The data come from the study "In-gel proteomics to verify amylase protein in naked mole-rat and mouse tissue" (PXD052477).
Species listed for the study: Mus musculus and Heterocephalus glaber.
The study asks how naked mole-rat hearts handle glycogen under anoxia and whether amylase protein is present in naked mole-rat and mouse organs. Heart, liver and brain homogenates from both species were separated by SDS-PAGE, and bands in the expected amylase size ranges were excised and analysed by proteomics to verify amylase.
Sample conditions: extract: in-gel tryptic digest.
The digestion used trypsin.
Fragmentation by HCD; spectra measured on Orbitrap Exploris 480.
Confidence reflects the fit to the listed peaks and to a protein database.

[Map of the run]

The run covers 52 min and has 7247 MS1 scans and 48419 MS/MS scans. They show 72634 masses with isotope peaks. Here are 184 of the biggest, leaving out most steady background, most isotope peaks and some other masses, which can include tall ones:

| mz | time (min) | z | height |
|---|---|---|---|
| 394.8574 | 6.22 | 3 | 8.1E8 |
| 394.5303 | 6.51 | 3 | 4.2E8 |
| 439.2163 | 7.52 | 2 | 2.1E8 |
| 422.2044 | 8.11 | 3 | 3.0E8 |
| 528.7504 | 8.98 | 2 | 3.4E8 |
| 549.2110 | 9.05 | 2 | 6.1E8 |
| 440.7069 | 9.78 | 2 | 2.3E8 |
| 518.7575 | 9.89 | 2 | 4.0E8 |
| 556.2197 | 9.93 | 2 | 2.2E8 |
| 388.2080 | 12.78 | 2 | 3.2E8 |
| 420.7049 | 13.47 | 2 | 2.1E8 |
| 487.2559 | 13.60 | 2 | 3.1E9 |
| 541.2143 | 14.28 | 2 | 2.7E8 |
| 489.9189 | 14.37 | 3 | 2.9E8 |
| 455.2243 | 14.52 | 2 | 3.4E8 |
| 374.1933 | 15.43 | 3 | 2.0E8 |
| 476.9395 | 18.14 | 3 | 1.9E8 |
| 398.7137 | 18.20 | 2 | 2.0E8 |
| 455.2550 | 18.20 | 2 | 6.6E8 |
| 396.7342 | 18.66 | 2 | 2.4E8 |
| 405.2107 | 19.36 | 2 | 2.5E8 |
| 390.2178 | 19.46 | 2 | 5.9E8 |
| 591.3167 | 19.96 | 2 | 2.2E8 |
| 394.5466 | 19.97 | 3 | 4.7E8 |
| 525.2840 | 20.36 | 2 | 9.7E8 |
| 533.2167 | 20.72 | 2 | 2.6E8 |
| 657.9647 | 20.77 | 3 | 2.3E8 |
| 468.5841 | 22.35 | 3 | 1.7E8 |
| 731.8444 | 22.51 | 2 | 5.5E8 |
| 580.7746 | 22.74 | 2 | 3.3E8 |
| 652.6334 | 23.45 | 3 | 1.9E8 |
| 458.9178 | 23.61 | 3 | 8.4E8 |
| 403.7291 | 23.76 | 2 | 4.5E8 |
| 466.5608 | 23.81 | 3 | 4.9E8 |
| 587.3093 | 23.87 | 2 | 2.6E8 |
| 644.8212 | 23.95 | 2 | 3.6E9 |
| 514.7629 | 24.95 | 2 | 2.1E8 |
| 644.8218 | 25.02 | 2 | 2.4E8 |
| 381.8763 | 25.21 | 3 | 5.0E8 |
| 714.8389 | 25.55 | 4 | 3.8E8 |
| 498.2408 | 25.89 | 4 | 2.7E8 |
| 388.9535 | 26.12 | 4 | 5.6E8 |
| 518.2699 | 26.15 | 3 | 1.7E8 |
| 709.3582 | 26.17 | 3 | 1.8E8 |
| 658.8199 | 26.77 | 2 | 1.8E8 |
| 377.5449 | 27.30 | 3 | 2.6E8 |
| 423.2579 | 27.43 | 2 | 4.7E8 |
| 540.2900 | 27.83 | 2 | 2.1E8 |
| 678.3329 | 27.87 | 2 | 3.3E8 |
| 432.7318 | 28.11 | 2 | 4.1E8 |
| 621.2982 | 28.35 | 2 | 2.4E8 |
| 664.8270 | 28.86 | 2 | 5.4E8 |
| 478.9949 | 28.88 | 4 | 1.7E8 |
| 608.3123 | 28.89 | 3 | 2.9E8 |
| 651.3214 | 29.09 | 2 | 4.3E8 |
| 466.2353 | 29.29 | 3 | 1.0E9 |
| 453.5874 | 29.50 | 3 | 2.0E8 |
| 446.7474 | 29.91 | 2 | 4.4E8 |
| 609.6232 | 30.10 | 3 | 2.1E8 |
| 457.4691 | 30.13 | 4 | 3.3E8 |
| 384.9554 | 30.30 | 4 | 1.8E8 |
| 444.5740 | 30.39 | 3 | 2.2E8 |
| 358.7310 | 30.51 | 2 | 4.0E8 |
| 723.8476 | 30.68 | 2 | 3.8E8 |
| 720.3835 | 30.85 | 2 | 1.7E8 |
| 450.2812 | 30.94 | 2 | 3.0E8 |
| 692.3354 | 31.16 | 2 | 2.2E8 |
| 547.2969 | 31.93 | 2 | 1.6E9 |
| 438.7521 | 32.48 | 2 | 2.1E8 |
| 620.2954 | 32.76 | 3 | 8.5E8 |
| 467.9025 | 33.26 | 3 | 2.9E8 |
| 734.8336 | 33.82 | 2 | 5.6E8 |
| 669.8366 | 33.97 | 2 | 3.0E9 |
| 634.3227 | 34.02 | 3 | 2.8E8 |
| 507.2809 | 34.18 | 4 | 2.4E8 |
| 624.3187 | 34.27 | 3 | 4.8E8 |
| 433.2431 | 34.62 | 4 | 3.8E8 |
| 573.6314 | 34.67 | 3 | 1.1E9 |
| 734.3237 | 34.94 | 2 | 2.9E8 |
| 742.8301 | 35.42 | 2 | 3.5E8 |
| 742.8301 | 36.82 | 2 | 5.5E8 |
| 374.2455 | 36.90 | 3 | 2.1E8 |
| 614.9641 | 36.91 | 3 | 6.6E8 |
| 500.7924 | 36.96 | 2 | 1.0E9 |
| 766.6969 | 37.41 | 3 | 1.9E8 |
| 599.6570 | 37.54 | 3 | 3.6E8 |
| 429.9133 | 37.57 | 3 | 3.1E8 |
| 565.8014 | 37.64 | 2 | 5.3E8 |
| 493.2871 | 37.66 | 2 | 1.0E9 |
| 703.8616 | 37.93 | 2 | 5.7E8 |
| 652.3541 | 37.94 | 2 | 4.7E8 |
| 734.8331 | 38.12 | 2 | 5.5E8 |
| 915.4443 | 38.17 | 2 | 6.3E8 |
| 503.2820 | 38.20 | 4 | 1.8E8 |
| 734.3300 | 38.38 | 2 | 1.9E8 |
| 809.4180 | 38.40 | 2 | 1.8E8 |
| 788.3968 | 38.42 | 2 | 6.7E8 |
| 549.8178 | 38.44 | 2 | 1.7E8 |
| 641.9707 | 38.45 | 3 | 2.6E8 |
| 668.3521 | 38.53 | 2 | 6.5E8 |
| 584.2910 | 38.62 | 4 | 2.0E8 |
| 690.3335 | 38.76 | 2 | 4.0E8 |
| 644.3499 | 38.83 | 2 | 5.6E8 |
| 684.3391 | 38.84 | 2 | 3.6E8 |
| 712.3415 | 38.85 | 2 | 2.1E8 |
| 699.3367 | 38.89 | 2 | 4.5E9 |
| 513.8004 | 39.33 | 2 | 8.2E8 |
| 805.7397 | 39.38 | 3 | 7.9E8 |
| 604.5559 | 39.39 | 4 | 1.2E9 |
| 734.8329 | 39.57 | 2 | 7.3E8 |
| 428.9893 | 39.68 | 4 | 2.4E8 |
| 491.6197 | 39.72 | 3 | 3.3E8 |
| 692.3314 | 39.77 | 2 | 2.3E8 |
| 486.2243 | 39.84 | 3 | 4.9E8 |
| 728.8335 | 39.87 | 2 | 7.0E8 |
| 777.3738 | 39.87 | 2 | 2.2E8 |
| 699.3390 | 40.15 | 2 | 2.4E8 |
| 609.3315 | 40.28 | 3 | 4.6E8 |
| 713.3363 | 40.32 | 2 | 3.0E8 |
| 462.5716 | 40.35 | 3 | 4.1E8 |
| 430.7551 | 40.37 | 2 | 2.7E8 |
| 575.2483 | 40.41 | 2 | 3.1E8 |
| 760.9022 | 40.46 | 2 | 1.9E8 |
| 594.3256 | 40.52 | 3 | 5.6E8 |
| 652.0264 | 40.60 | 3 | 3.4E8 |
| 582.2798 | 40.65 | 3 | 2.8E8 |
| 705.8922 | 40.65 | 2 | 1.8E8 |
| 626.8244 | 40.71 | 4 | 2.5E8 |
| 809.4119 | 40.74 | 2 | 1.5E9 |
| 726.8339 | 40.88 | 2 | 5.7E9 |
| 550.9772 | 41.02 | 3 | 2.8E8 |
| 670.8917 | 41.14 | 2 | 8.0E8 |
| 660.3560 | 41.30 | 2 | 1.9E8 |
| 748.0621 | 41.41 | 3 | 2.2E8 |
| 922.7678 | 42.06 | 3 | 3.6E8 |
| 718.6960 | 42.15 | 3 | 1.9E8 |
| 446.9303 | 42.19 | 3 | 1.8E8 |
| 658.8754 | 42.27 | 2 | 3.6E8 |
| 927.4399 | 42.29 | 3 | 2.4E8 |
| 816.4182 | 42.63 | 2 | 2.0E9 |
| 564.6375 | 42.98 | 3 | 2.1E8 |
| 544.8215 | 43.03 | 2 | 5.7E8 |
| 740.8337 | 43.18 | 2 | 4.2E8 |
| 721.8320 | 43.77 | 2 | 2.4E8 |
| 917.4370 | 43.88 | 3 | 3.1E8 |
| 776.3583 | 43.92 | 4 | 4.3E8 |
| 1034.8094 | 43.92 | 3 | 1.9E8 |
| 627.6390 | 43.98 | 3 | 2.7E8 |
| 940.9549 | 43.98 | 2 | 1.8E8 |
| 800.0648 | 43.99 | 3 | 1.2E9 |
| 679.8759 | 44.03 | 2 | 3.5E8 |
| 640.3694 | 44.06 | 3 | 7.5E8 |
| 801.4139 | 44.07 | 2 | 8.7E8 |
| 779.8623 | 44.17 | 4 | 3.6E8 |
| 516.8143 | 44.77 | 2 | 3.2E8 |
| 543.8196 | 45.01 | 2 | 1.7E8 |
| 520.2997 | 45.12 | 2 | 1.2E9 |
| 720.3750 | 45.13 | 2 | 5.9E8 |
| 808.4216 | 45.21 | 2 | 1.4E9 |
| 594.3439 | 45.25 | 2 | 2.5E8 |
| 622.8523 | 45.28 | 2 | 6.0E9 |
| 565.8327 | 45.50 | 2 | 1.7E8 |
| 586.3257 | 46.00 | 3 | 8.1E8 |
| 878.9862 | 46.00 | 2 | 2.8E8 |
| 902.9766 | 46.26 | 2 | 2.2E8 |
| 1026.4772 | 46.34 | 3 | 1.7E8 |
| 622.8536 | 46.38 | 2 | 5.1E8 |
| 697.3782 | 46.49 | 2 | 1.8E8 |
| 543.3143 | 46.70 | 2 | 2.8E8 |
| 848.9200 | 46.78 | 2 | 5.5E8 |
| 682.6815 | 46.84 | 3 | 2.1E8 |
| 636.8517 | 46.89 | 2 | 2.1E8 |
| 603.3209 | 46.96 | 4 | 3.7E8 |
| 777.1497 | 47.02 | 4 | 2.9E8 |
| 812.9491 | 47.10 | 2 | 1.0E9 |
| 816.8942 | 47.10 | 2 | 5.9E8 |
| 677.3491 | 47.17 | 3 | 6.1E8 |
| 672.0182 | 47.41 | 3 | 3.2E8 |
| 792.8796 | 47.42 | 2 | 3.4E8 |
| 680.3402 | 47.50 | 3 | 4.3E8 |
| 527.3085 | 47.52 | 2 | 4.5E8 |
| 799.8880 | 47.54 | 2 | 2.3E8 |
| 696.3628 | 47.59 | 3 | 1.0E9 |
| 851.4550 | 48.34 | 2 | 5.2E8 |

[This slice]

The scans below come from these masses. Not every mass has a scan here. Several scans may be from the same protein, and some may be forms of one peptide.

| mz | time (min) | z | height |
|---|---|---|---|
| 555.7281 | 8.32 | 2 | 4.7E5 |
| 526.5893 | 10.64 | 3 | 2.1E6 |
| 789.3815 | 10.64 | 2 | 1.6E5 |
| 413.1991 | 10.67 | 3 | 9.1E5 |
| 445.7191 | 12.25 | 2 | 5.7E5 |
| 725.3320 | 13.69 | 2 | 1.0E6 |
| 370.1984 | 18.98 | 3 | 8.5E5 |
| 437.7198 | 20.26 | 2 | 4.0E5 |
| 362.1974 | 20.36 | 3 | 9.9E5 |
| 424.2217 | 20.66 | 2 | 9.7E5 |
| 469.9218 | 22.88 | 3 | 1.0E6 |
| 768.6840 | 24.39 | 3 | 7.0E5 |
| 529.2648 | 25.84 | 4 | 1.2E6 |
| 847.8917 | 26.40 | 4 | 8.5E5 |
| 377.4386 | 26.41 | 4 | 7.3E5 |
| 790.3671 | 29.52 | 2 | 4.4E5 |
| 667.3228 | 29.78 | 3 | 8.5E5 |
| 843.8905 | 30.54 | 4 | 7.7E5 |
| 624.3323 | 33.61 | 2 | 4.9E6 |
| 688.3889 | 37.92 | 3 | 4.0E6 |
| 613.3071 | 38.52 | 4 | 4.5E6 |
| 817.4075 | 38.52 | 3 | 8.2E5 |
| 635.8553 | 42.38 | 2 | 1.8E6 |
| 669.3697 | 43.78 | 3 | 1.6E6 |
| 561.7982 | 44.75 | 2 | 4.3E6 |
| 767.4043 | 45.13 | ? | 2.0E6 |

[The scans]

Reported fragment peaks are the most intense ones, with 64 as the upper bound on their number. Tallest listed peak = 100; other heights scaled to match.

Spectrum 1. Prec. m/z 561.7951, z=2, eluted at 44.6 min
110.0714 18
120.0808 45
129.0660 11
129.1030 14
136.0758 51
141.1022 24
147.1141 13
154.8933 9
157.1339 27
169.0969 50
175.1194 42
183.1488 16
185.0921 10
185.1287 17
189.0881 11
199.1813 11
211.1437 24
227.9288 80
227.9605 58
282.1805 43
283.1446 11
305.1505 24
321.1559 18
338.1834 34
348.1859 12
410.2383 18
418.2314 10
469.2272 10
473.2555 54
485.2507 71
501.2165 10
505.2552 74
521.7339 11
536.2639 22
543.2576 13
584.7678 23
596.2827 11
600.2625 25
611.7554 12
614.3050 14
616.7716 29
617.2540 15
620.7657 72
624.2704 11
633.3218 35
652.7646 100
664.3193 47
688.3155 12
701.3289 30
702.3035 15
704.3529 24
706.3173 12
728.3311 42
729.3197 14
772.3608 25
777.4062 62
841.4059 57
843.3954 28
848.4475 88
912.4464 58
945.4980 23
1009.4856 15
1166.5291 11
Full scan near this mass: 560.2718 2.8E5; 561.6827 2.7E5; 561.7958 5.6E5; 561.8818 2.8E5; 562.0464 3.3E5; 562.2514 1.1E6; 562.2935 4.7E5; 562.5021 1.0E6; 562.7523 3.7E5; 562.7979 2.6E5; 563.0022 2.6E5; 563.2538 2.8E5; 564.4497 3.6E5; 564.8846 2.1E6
Peptide call: LPALQMFM(ox)R
Confidence: likely, 70%
Other candidates: LPALQM(ox)FMR [long shot, 30%]
These differ only in where the modification sits.
Ion assignments for the leading candidate: 120.0808 [immonium F], 175.1194 [y1+], 183.1488 [a2+], 211.1437 [b2+], 282.1805 [b3+], 410.2383 [int. PALQ], 469.2272 [y3+], 473.2555 [y8-CH4SO++], 505.2552 [y8++], 536.2639 [y4-CH4SO+], 600.2625 [y4+], 728.3311 [y5+], 777.4062 [y6-CH4SO+], 841.4059 [y6+], 848.4475 [y7-CH4SO+], 912.4464 [y7+], 945.4980 [y8-CH4SO+], 1009.4856 [y8+]

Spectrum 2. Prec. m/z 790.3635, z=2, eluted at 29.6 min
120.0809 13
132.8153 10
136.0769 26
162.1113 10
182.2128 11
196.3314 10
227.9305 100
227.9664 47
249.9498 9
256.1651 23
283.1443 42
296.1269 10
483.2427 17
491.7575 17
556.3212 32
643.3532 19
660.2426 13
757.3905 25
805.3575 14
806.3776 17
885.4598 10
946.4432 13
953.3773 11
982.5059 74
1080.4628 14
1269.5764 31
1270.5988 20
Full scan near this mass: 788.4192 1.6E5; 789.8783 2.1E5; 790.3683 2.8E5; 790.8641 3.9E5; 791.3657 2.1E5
Peptide call: FYGDDPQNSPNLGR
Confidence: very likely, 90%
Other candidates: nothing close
Ion assignments: 120.0809 [immonium F], 136.0769 [immonium Y], 283.1443 [a2+], 483.2427 [y9-NH3++], 491.7575 [y9++], 556.3212 [y5+], 643.3532 [y6+], 757.3905 [y7+], 885.4598 [y8+], 982.5059 [y9+], 1269.5764 [y12+]

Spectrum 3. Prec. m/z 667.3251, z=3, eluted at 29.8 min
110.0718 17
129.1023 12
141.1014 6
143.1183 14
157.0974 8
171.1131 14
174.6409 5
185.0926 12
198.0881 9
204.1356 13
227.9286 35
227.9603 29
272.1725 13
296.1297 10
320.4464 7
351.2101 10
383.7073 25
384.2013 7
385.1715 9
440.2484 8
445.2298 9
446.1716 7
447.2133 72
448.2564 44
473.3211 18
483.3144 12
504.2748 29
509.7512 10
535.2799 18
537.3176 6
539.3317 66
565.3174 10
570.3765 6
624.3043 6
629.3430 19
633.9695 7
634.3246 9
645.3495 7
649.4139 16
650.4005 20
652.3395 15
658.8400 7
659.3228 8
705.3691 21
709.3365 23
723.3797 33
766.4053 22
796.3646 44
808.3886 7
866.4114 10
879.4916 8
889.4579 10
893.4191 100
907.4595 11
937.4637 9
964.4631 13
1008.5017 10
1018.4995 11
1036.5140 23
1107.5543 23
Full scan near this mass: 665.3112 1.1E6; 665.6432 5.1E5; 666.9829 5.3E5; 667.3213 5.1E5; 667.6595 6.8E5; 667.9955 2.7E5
Peptide call: VASVAHSAPSEAPSC(pam)SPFGK
Confidence: likely, 75%
Other candidates: nothing close
Ion assignments: 110.0718 [immonium H], 129.1023 [y1-H2O+], 143.1183 [a2+], 157.0974 [int. PS-CO], 171.1131 [b2+], 185.0926 [int. PS], 204.1356 [y2+], 385.1715 [int. APSE], 445.2298 [b10-H2O++], 446.1716 [int. PSC(pam)S], 447.2133 [y8++], 448.2564 [y4+], 509.7512 [b11-H2O++], 535.2799 [y5+], 537.3176 [a6+], 565.3174 [b6+], 634.3246 [b7-H2O+], 652.3395 [b7+], 705.3691 [b8-H2O+], 709.3365 [y6+], 723.3797 [b8+], 796.3646 [y7+], 889.4579 [b10-H2O+], 893.4191 [y8+], 907.4595 [b10+], 964.4631 [y9+], 1018.4995 [b11-H2O+], 1036.5140 [b11+], 1107.5543 [b12+]

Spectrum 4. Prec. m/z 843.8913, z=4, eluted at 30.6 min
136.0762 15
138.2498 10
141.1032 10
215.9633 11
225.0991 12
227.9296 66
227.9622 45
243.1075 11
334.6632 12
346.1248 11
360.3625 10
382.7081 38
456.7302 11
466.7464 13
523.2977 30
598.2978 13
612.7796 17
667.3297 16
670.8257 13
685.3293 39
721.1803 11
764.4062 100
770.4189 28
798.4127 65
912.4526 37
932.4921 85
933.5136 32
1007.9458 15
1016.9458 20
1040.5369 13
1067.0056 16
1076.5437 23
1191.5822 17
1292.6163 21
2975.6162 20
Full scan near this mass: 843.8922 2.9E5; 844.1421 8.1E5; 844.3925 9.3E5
Peptide call: NRPETSLNQSNVTTEDMYTN(deam)GSPAPGSPAHAK
Confidence: very likely, 90%
Other candidates: nothing close
Ion assignments: 136.0762 [immonium Y], 243.1075 [int. NQ], 346.1248 [int. TED], 382.7081 [y8++], 456.7302 [b8++], 466.7464 [y10++], 523.2977 [y5+], 598.2978 [b5+], 612.7796 [b11-NH3++], 670.8257 [b12++], 685.3293 [b6+], 764.4062 [y8+], 770.4189 [a7+], 798.4127 [b7+], 912.4526 [b8+], 932.4921 [y10+], 1007.9458 [y20-H2O++], 1016.9458 [y20++], 1076.5437 [y12+], 1191.5822 [y13+], 1292.6163 [y14+]

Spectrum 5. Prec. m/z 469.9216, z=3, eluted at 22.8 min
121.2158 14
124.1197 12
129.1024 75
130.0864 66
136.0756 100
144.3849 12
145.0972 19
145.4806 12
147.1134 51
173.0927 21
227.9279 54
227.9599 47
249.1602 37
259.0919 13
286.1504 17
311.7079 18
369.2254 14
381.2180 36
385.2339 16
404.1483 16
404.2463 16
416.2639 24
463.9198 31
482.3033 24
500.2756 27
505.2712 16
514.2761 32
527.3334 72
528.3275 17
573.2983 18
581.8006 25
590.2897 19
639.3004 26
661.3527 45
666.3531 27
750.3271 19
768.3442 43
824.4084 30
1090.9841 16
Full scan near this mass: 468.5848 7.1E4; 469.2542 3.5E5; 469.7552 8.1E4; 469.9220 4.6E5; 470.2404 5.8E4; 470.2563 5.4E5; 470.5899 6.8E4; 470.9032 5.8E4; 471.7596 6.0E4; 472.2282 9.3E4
Peptide call: ERIKIEEEYAK
Confidence: near certain, 99%
Other candidates: nothing close
Ion assignments: 129.1024 [y1-H2O+], 130.0864 [y1-NH3+], 136.0756 [immonium Y], 147.1134 [y1+], 259.0919 [int. EE], 286.1504 [b2+], 311.7079 [b5-H2O++], 381.2180 [y3+], 385.2339 [b6++], 463.9198 [precursor-H2O+++], 500.2756 [int. KIEE], 505.2712 [y8++], 514.2761 [b8++], 527.3334 [b4+], 639.3004 [y5+], 750.3271 [y6-H2O+], 768.3442 [y6+]

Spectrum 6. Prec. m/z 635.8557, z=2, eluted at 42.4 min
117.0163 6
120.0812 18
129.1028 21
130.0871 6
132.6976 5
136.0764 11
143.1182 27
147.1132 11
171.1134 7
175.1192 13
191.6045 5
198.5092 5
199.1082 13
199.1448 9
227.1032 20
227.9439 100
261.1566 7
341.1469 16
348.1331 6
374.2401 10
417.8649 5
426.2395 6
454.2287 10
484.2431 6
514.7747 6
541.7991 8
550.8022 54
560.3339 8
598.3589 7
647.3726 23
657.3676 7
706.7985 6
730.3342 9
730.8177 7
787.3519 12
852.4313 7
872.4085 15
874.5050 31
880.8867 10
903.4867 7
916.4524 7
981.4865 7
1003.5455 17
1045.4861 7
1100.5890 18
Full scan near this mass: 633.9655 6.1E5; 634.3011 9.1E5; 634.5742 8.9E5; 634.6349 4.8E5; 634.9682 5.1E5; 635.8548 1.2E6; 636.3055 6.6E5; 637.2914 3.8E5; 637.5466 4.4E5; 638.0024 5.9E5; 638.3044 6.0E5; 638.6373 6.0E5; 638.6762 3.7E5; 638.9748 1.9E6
Peptide call: GLPENISSVLNK
Confidence: near certain, 99%
Other candidates: nothing close
Ion assignments: 129.1028 [y1-H2O+], 130.0871 [y1-NH3+], 143.1182 [a2+], 147.1132 [y1+], 171.1134 [b2+], 261.1566 [y2+], 341.1469 [int. PEN], 374.2401 [y3+], 454.2287 [int. LPEN], 541.7991 [y10-H2O++], 550.8022 [y10++], 647.3726 [y6+], 874.5050 [y8+], 1003.5455 [y9+], 1100.5890 [y10+]

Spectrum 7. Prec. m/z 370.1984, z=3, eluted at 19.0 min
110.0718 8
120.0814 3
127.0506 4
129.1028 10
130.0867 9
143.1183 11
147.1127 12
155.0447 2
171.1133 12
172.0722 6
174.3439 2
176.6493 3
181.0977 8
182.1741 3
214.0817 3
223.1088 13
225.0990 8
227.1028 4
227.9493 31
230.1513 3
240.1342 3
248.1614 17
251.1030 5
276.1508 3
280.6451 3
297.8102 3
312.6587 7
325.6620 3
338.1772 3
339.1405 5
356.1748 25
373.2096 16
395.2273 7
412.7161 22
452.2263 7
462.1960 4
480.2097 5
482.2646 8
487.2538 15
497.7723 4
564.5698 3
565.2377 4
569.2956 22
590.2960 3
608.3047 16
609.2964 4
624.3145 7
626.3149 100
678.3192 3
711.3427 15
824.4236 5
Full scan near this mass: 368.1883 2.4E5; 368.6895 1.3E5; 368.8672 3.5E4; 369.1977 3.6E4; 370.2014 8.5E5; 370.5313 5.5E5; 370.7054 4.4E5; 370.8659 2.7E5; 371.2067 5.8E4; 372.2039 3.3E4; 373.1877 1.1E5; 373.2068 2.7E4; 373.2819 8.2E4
Peptide call: NGLLSHNPEK
Confidence: near certain, 99%
Other candidates: nothing close
Ion assignments: 110.0718 [immonium H], 129.1028 [y1-H2O+], 130.0867 [y1-NH3+], 147.1127 [y1+], 155.0447 [b2-NH3+], 172.0722 [b2+], 276.1508 [y2+], 312.6587 [y5++], 339.1405 [int. SHN], 356.1748 [y6++], 373.2096 [y3+], 412.7161 [y7++], 452.2263 [int. LSHN], 487.2538 [y4+], 497.7723 [y9++], 624.3145 [y5+], 711.3427 [y6+], 824.4236 [y7+]

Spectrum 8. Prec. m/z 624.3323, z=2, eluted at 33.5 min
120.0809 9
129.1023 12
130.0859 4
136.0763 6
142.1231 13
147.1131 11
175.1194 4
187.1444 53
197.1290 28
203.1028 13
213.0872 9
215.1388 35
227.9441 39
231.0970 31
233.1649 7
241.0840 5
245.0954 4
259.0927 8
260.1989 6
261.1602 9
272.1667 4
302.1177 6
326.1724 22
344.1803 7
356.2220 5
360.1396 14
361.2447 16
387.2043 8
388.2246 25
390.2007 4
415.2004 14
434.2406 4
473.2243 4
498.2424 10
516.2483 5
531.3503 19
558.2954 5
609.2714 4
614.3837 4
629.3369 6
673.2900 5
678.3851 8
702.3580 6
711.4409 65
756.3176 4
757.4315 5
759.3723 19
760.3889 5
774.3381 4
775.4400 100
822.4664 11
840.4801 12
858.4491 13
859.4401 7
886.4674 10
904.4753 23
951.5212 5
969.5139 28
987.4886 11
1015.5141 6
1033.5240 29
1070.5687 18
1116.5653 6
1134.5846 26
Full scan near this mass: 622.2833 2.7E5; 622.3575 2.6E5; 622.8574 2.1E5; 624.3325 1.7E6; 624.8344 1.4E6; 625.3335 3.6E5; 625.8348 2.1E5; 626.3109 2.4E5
Peptide call: ITEEPM(ox)GITLK
Confidence: near certain, 99%
Other candidates: nothing close
Ion assignments: 129.1023 [y1-H2O+], 130.0859 [y1-NH3+], 147.1131 [y1+], 187.1444 [a2+], 197.1290 [b2-H2O+], 203.1028 [int. TE-CO], 213.0872 [int. TE-H2O], 215.1388 [b2+], 231.0970 [int. TE], 241.0840 [int. EE-H2O], 245.0954 [int. PM(ox)], 259.0927 [int. EE], 260.1989 [y2+], 302.1177 [int. PM(ox)G], 326.1724 [b3-H2O+], 344.1803 [b3+], 356.2220 [y7-CH4SO++], 360.1396 [int. TEE], 361.2447 [y3+], 388.2246 [y7++], 415.2004 [int. PM(ox)GI], 473.2243 [b4+], 516.2483 [int. PM(ox)GIT], 531.3503 [y5+], 614.3837 [y6-CH4SO+], 629.3369 [int. PM(ox)GITL], 678.3851 [y6+], 711.4409 [y7-CH4SO+], 756.3176 [b7-H2O+], 757.4315 [y7-H2O+], 774.3381 [b7+], 775.4400 [y7+], 840.4801 [y8-CH4SO+], 886.4674 [y8-H2O+], 904.4753 [y8+], 1015.5141 [y9-H2O+], 1033.5240 [y9+], 1070.5687 [y10-CH4SO+], 1116.5653 [y10-H2O+], 1134.5846 [y10+]

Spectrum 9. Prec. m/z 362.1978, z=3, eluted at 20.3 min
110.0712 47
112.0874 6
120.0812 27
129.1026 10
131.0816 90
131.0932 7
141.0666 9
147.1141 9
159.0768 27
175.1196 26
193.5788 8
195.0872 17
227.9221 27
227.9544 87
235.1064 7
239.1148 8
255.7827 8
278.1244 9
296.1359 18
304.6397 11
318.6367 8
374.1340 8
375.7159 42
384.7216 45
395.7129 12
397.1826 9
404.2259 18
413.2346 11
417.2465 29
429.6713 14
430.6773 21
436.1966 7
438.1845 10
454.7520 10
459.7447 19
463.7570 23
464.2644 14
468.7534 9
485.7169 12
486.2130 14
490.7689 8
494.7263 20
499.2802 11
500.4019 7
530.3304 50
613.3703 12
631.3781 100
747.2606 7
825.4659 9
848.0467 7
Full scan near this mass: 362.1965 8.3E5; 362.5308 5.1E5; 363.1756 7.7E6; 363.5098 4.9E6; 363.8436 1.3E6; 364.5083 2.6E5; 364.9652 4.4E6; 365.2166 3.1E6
Peptide call: SATGHTLLER
Confidence: near certain, 99%
Other candidates: nothing close
Ion assignments: 110.0712 [immonium H], 112.0874 [immonium R-NH3], 131.0816 [a2+], 141.0666 [b2-H2O+], 159.0768 [b2+], 175.1196 [y1+], 195.0872 [int. GH], 239.1148 [int. HT], 278.1244 [int. TGH-H2O], 296.1359 [int. TGH], 375.7159 [y6-H2O++], 384.7216 [y6++], 397.1826 [int. TGHT], 404.2259 [y7-H2O++], 413.2346 [y7++], 417.2465 [y3+], 436.1966 [b5-H2O+], 454.7520 [y8-H2O++], 463.7570 [y8++], 499.2802 [y9++], 530.3304 [y4+], 613.3703 [y5-H2O+], 631.3781 [y5+], 825.4659 [y7+]

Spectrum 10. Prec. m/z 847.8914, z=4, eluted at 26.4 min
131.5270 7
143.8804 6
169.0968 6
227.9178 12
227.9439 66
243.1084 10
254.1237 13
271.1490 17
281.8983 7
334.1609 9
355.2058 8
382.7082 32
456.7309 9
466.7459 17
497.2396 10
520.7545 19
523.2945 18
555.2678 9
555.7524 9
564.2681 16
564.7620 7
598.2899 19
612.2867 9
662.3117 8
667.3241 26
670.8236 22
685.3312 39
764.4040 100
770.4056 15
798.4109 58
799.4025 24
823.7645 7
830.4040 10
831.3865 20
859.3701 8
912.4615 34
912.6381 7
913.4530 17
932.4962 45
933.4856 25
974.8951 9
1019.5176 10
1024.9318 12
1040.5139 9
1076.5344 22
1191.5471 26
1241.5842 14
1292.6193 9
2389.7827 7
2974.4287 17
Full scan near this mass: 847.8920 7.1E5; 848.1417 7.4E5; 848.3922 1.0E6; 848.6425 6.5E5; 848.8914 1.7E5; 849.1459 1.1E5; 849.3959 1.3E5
Compared with scan 4, the neutral mass is about 16.00 Da heavier. Recurring here: scan 4's b12++, y5+, y8+, y8++, y10+, y10++, y12+ and y14+. Shifted by that mass, divided by the ion's charge: scan 4's y20++ to 1024.9318.
Peptide call: NRPETSLNQSNVTTEDM(ox)YTN(deam)GSPAPGSPAHAK
Confidence: near certain, 98%
Other candidates: nothing close
Ion assignments: 169.0968 [int. PA], 243.1084 [int. NQ], 254.1237 [b2-NH3+], 271.1490 [b2+], 334.1609 [b6-H2O++], 355.2058 [y3+], 382.7082 [y8++], 456.7309 [b8++], 466.7459 [y10++], 497.2396 [b4+], 520.7545 [b9++], 523.2945 [y5+], 555.2678 [b10-H2O++], 555.7524 [b10-NH3++], 564.2681 [b10++], 598.2899 [b5+], 612.2867 [b11-H2O++], 662.3117 [b12-NH3++], 667.3241 [b6-H2O+], 670.8236 [b12++], 685.3312 [b6+], 764.4040 [y8+], 770.4056 [a7+], 798.4109 [b7+], 859.3701 [y17++], 912.4615 [b8+], 932.4962 [y10+], 1019.5176 [y11+], 1024.9318 [y20++], 1040.5139 [b9+], 1076.5344 [y12+], 1191.5471 [y13+], 1241.5842 [b11+], 1292.6193 [y14+]

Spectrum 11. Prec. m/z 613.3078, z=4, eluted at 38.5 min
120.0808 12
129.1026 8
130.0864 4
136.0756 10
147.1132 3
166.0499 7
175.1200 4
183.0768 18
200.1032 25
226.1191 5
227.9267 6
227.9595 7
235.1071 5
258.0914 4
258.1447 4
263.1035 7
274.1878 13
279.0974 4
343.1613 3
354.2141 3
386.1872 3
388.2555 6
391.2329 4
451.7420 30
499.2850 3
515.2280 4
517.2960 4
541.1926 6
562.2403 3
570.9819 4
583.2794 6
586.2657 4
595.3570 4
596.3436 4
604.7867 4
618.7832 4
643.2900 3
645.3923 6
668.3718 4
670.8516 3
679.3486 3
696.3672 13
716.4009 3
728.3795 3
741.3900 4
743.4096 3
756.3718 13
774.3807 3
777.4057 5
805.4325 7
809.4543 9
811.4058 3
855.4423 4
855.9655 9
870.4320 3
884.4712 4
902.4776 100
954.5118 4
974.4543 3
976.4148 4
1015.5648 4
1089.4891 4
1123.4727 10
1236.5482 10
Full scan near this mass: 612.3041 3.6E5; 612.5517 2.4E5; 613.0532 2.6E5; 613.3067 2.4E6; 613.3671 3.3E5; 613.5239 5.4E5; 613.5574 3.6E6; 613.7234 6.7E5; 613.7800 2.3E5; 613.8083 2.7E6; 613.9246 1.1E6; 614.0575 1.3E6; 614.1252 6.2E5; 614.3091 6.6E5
Peptide call: AQFDYDPQKDNLIPC(cam)KEAGLK
Confidence: near certain, 99%
Other candidates: nothing close
Ion assignments: 120.0808 [immonium F], 129.1026 [y1-H2O+], 130.0864 [y1-NH3+], 136.0756 [immonium Y], 147.1132 [y1+], 183.0768 [b2-NH3+], 200.1032 [b2+], 226.1191 [int. PQ], 235.1071 [int. FD-CO], 258.0914 [int. PC(cam)], 258.1447 [int. KE], 263.1035 [int. FD], 279.0974 [int. DY], 343.1613 [int. DNL], 354.2141 [int. PQK], 386.1872 [int. PC(cam)K], 388.2555 [y4+], 451.7420 [y8++], 499.2850 [y5-H2O+], 515.2280 [int. PC(cam)KE], 517.2960 [y5+], 541.1926 [int. FDYD], 570.9819 [y15+++], 586.2657 [int. PC(cam)KEA], 643.2900 [int. PC(cam)KEAG], 645.3923 [y6+], 670.8516 [y12-NH3++], 696.3672 [int. PQKDNL], 743.4096 [y13++], 805.4325 [y7+], 855.9655 [y15++], 884.4712 [y8-H2O+], 902.4776 [y8+], 1015.5648 [y9+]

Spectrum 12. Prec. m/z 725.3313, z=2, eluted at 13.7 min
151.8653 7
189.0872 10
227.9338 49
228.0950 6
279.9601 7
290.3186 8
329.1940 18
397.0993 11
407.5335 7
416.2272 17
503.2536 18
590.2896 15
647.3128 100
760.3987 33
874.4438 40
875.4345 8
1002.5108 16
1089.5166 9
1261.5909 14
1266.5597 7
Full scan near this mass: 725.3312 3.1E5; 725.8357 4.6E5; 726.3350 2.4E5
Peptide call: STGDSQNLGSSSPGR
Confidence: near certain, 99%
Other candidates: nothing close
Ion assignments: 189.0872 [b2+], 228.0950 [b3-H2O+], 329.1940 [y3+], 416.2272 [y4+], 503.2536 [y5+], 590.2896 [y6+], 647.3128 [y7+], 760.3987 [y8+], 874.4438 [y9+], 1002.5108 [y10+], 1089.5166 [y11+], 1261.5909 [y13+]

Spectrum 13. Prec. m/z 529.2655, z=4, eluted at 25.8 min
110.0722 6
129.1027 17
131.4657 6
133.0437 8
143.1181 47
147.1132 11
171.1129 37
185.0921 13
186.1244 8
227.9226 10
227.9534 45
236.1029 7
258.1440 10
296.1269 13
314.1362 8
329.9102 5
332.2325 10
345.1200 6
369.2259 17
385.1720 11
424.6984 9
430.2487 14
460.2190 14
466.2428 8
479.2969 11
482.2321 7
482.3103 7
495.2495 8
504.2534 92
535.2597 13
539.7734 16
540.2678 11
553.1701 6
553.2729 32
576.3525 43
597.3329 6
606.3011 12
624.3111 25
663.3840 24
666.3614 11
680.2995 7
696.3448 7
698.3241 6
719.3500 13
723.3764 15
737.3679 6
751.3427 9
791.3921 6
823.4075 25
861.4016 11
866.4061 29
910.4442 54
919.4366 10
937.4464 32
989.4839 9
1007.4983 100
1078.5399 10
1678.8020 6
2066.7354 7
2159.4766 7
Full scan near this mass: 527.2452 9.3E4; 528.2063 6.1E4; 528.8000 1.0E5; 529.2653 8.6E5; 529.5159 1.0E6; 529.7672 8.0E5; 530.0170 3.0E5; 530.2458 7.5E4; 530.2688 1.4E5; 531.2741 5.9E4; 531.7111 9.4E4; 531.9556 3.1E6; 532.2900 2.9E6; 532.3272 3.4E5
Peptide call: VASVAHSAPSEAPSC(cam)SPFGKK
Confidence: near certain, 99%
Other candidates: nothing close
Ion assignments: 110.0722 [immonium H], 129.1027 [y1-H2O+], 133.0437 [immonium C(cam)], 143.1181 [a2+], 147.1132 [y1+], 171.1129 [b2+], 185.0921 [int. PS], 186.1244 [int. GK], 258.1440 [b3+], 296.1269 [int. PSE-H2O], 314.1362 [int. PSE], 332.2325 [y3+], 385.1720 [int. APSE], 430.2487 [int. PFGK], 479.2969 [y4+], 495.2495 [y9-H2O++], 504.2534 [y9++], 539.7734 [y10++], 576.3525 [y5+], 663.3840 [y6+], 696.3448 [y13++], 723.3764 [b8+], 823.4075 [y7+], 910.4442 [y8+], 989.4839 [y9-H2O+], 1007.4983 [y9+], 1078.5399 [y10+]

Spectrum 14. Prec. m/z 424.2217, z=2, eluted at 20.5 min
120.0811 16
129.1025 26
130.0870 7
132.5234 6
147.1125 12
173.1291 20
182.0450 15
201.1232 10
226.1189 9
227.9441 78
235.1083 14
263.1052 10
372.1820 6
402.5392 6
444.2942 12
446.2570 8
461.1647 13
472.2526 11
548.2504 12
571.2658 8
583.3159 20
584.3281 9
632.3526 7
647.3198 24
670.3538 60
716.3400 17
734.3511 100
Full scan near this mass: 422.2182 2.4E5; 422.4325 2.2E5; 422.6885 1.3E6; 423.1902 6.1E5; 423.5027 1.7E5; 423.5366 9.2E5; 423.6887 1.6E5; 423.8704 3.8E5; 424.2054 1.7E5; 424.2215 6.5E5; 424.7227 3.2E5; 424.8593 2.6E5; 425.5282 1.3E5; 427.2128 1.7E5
Peptide call: no confident match

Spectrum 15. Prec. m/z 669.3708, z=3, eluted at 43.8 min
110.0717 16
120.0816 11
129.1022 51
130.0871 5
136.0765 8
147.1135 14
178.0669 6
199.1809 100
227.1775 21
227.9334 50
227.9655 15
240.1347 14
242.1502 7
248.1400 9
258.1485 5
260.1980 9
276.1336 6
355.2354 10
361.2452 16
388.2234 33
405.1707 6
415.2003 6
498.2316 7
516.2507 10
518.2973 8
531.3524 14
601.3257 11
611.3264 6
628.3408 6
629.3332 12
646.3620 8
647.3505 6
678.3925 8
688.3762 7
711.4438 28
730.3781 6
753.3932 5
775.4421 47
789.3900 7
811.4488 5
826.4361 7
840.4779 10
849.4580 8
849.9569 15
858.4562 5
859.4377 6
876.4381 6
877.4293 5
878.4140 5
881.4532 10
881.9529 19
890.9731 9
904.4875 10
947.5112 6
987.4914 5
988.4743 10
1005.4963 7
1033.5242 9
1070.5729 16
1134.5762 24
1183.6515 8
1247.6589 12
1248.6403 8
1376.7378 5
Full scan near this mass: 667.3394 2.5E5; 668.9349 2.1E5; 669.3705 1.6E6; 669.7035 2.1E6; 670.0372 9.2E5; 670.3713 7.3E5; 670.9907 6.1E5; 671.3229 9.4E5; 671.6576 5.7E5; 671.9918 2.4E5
Against scan 8, this peptide measures about 758.44 Da heavier. The peaks in common include that scan's y3+, y5+, y6+, y7+, y7++, y8+, y9+ and y10+.
Peptide call: LIQFEKITEEPM(ox)GITLK
Confidence: near certain, 99%
Other candidates: nothing close
Ion assignments: 120.0816 [immonium F], 129.1022 [y1-H2O+], 130.0871 [y1-NH3+], 147.1135 [y1+], 199.1809 [a2+], 227.1775 [b2+], 242.1502 [int. IQ], 248.1400 [int. QF-CO], 260.1980 [y2+], 276.1336 [int. QF], 355.2354 [b3+], 361.2452 [y3+], 388.2234 [y7++], 415.2003 [int. PM(ox)GI], 516.2507 [int. PM(ox)GIT], 518.2973 [int. FEKI], 531.3524 [y5+], 629.3332 [int. PM(ox)GITL], 678.3925 [y6+], 688.3762 [y12++], 711.4438 [y7-CH4SO+], 775.4421 [y7+], 826.4361 [y14++], 881.4532 [y15-H2O++], 881.9529 [y15-NH3++], 904.4875 [y8+], 1033.5242 [y9+], 1070.5729 [y10-CH4SO+], 1134.5762 [y10+], 1247.6589 [y11+]

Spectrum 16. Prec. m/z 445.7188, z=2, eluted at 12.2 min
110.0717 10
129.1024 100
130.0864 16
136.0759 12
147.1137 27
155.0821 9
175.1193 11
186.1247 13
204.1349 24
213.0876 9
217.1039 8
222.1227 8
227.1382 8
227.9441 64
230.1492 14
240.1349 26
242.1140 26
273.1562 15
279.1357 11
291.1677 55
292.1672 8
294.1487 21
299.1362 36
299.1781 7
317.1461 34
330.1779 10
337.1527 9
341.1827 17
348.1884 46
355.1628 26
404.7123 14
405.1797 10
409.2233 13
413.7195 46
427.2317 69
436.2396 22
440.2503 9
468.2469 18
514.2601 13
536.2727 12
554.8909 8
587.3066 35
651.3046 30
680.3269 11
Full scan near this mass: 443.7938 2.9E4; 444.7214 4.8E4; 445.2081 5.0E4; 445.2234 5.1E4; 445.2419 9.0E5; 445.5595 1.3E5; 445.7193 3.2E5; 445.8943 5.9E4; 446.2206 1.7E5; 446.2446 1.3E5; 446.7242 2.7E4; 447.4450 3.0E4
Peptide call: (pyro)-QKDLEM(ox)K
Confidence: near certain, 99%
Other candidates: nothing close
Ion assignments: 129.1024 [y1-H2O+], 130.0864 [y1-NH3+], 147.1137 [y1+], 222.1227 [b2-H2O+], 230.1492 [y2-CH4SO+], 240.1349 [b2+], 294.1487 [y2+], 337.1527 [b3-H2O+], 355.1628 [b3+], 405.1797 [y3-H2O+], 413.7195 [precursor-CH4SO++], 440.2503 [a4+], 468.2469 [b4+], 536.2727 [y4+], 587.3066 [y5-CH4SO+], 651.3046 [y5+], 680.3269 [b6-CH4SO+]

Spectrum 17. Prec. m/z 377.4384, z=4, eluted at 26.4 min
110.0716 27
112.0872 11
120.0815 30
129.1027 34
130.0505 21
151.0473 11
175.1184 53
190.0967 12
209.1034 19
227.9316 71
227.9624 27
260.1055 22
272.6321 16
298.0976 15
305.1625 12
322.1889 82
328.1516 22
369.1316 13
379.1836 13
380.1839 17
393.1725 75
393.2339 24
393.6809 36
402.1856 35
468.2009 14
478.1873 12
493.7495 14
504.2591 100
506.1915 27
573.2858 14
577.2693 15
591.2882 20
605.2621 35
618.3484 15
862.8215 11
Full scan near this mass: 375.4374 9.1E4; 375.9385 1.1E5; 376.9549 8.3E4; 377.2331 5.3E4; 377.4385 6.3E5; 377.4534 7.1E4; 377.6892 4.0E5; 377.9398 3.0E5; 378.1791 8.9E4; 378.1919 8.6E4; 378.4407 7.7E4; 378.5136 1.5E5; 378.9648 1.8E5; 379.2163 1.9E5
Peptide call: unassigned

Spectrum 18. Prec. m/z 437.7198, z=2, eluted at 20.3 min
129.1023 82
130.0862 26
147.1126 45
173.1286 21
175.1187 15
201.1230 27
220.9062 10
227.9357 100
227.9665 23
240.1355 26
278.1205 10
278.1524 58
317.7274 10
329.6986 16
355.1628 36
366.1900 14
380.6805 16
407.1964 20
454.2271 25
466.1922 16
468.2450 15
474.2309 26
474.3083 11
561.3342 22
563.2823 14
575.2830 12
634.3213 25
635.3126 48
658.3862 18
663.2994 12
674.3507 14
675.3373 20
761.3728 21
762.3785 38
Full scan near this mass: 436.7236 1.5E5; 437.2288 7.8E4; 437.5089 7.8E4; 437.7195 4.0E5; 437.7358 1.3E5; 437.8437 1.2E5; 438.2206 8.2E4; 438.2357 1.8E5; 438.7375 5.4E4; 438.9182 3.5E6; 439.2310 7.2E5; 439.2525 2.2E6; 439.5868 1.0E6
Relative to scan 16, this peptide measures about 16.00 Da lighter. The peaks in common include scan 16's b2+, b3+, b4+ and y1+. Shifted by that mass: that scan's y2+ to 278.1524, y5+ to 635.3126.
Peptide call: (pyro)-QKDLEMK
Confidence: near certain, 99%
Other candidates: nothing close
Ion assignments: 129.1023 [y1-H2O+], 130.0862 [y1-NH3+], 147.1126 [y1+], 240.1355 [b2+], 278.1524 [y2+], 355.1628 [b3+], 407.1964 [y3+], 468.2450 [b4+], 635.3126 [y5+]

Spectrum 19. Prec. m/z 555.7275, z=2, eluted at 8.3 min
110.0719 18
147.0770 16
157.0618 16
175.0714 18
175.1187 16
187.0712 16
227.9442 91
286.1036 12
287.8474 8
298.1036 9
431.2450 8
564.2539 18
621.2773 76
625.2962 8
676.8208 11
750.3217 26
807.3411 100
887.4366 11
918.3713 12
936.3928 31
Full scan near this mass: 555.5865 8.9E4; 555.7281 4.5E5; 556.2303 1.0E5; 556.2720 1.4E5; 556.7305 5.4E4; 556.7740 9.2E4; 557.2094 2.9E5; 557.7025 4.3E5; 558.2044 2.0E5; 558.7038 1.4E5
Peptide call: SSEGEGGNSMR
Confidence: near certain, 99%
Other candidates: nothing close
Ion assignments: 147.0770 [a2+], 157.0618 [b2-H2O+], 175.0714 [b2+], 175.1187 [y1+], 187.0712 [int. EG], 286.1036 [b3-H2O+], 564.2539 [y5+], 621.2773 [y6+], 750.3217 [y7+], 807.3411 [y8+], 918.3713 [y9-H2O+], 936.3928 [y9+]

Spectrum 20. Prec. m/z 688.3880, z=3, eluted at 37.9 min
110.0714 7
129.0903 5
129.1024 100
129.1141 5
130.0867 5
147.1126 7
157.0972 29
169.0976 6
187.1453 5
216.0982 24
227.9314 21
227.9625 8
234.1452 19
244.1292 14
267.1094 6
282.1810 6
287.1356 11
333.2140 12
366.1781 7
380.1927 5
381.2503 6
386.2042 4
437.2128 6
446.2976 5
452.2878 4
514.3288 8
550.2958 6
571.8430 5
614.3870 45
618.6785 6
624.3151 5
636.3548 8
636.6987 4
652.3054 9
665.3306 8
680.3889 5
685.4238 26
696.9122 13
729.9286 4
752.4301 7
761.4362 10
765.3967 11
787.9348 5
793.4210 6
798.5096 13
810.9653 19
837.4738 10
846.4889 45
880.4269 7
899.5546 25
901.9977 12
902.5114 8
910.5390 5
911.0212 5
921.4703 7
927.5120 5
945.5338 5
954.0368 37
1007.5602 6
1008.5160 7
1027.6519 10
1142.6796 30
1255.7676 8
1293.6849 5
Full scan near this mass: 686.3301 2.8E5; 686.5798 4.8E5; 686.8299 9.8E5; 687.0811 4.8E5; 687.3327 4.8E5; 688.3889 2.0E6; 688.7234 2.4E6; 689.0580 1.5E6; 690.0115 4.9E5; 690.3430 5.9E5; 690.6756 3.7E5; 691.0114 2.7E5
Peptide call: unknown

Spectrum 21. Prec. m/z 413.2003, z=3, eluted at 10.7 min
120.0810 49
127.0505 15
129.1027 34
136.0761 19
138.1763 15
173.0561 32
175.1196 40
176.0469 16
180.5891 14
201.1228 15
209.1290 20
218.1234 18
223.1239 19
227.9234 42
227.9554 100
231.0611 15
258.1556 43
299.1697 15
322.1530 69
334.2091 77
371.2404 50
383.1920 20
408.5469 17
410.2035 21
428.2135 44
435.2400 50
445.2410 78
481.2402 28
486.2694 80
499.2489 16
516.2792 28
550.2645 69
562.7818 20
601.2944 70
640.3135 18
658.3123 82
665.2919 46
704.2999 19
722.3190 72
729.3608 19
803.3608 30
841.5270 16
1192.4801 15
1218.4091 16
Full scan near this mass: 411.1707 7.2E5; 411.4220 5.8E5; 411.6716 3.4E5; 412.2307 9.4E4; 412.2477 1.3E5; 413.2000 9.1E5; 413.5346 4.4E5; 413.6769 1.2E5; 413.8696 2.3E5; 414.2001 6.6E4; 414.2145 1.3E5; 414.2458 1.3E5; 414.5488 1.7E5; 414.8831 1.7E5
Peptide call: KSTQAGDDLM(ox)R
Confidence: near certain, 99%
Other candidates: nothing close
Ion assignments: 175.1196 [y1+], 218.1234 [y3++], 223.1239 [b4++], 258.1556 [y2-CH4SO+], 299.1697 [b3-H2O+], 322.1530 [y2+], 371.2404 [y3-CH4SO+], 428.2135 [b4-NH3+], 435.2400 [y3+], 445.2410 [b4+], 486.2694 [y4-CH4SO+], 499.2489 [b5-NH3+], 516.2792 [b5+], 550.2645 [y4+], 601.2944 [y5-CH4SO+], 658.3123 [y6-CH4SO+], 665.2919 [y5+], 704.2999 [y6-H2O+], 722.3190 [y6+], 803.3608 [b8+]

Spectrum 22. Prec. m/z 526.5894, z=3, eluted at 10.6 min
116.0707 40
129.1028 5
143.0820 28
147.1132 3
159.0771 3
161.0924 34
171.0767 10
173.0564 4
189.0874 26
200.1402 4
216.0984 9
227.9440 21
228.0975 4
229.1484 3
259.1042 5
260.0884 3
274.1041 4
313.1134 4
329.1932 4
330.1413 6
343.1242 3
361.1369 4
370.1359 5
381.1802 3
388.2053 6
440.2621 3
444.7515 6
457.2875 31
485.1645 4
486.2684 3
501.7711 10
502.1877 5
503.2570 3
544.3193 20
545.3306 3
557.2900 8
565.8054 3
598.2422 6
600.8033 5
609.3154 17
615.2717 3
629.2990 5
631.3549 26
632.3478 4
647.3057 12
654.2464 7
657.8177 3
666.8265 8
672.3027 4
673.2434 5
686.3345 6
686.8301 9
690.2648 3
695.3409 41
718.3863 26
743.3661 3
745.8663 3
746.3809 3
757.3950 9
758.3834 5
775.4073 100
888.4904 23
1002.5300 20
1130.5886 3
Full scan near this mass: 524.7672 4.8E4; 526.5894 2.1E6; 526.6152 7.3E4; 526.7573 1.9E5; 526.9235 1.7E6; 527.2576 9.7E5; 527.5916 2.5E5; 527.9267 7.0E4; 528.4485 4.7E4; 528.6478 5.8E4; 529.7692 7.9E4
Against scan 12, the neutral mass is about 128.10 Da heavier. The peaks in common include that scan's b2+. Shifted by that mass: scan 12's y3+ to 457.2875 (y4+ here), y4+ to 544.3193 (y5+ here), y5+ to 631.3549 (y6+ here), y6+ to 718.3863 (y7+ here), y7+ to 775.4073 (y8+ here).
Peptide call: STGDSQNLGSSSPGRK
Confidence: near certain, 99%
Other candidates: nothing close
Ion assignments: 129.1028 [y1-H2O+], 147.1132 [y1+], 159.0771 [int. TG], 161.0924 [a2+], 171.0767 [b2-H2O+], 173.0564 [int. GD], 189.0874 [b2+], 216.0984 [int. SQ], 228.0975 [b3-H2O+], 229.1484 [y4++], 260.0884 [int. GDS], 274.1041 [int. TGD], 330.1413 [int. SQN], 343.1242 [b4-H2O+], 361.1369 [b4+], 388.2053 [y8++], 440.2621 [y4-NH3+], 444.7515 [y9++], 457.2875 [y4+], 501.7711 [y10++], 544.3193 [y5+], 557.2900 [y11-NH3++], 565.8054 [y11++], 600.8033 [y12-NH3++], 609.3154 [y12++], 631.3549 [y6+], 657.8177 [y13-H2O++], 666.8265 [y13++], 673.2434 [b7-NH3+], 686.3345 [y14-H2O++], 686.8301 [y14-NH3++], 690.2648 [b7+], 695.3409 [y14++], 718.3863 [y7+], 745.8663 [y15++], 757.3950 [y8-H2O+], 758.3834 [y8-NH3+], 775.4073 [y8+], 888.4904 [y9+], 1002.5300 [y10+], 1130.5886 [y11+]

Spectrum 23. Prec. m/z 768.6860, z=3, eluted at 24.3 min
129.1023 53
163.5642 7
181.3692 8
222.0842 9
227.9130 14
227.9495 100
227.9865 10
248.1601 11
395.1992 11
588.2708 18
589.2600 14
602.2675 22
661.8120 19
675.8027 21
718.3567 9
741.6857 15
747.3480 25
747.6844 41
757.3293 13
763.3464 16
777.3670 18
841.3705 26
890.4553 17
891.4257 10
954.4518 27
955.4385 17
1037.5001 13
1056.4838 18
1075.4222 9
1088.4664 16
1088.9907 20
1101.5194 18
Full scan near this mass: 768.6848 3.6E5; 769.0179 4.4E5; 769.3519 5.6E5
Peptide call: KSEEDGKEYHFISTEEM(ox)TK
Confidence: very likely, 90%
Other candidates: nothing close
Ion assignments: 129.1023 [y1-H2O+], 248.1601 [y2+], 395.1992 [y3+], 589.2600 [b5+], 602.2675 [b10++], 675.8027 [b11++], 757.3293 [b7-NH3+], 777.3670 [y7-CH4SO+], 841.3705 [y7+], 890.4553 [y8-CH4SO+], 954.4518 [y8+], 955.4385 [b16++], 1056.4838 [y18-CH4SO++], 1088.4664 [y18++], 1101.5194 [y9+]

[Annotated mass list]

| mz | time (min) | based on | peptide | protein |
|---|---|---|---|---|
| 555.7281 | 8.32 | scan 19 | SSEGEGGNSMR | Mpp1 |
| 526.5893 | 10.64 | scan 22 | STGDSQNLGSSSPGRK | Gas7 |
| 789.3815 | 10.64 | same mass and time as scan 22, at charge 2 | STGDSQNLGSSSPGRK | Gas7 |
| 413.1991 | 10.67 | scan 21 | KSTQAGDDLM(ox)R | Gas7 |
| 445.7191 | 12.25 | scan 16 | (pyro)-QKDLEM(ox)K | Gas7 |
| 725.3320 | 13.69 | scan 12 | STGDSQNLGSSSPGR | Gas7 |
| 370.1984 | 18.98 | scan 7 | NGLLSHNPEK | Mpp1 |
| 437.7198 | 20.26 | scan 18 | (pyro)-QKDLEMK | Gas7 |
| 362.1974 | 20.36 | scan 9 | SATGHTLLER | Acsf3 |
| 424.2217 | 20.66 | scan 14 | unlabelled | - |
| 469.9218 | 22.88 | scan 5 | ERIKIEEEYAK | Gas7 |
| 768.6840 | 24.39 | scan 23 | KSEEDGKEYHFISTEEM(ox)TK | Mpp1 |
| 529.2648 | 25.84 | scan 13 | VASVAHSAPSEAPSC(cam)SPFGKK | Mpp1 |
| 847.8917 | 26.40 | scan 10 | NRPETSLNQSNVTTEDM(ox)YTN(deam)GSPAPGSPAHAK | Mpp1 |
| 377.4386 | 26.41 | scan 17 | unlabelled | - |
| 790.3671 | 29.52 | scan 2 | FYGDDPQNSPNLGR | ALDH3B1 |
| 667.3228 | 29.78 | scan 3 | VASVAHSAPSEAPSC(pam)SPFGK (uncertain) | Mpp1, if the peptide is right |
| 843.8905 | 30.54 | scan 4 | NRPETSLNQSNVTTEDMYTN(deam)GSPAPGSPAHAK | Mpp1 |
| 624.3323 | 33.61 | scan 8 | ITEEPM(ox)GITLK | Mpp1 |
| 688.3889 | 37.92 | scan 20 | unlabelled | - |
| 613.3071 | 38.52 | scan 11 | AQFDYDPQKDNLIPC(cam)KEAGLK | Mpp1 |
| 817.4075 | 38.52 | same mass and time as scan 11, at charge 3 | AQFDYDPQKDNLIPC(cam)KEAGLK | Mpp1 |
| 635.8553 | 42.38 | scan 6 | GLPENISSVLNK | UGP2 |
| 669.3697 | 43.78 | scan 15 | LIQFEKITEEPM(ox)GITLK | Mpp1 |
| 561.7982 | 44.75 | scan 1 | LPALQMFM(ox)R (site uncertain) | Mpp1 |
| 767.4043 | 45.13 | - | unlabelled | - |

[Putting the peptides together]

- Scans 1, 4, 7, 8, 10, 11, 13, 15, 19 and 23: 9 peptides of 55 kDa erythrocyte membrane protein (Mpp1, P70290, Mus musculus). These scans cover residues 5-15, 31-62, 71-87, 156-185, 228-248, 300-309 and 323-341 of its 466 residues. Scan 3 may belong here too.
- Scans 5, 12, 16, 18, 21 and 22: 5 peptides of Growth arrest-specific protein 7 (Gas7, Q60780, Mus musculus). These scans cover residues 97-112, 188-198, 292-298 and 320-330 of its 421 residues.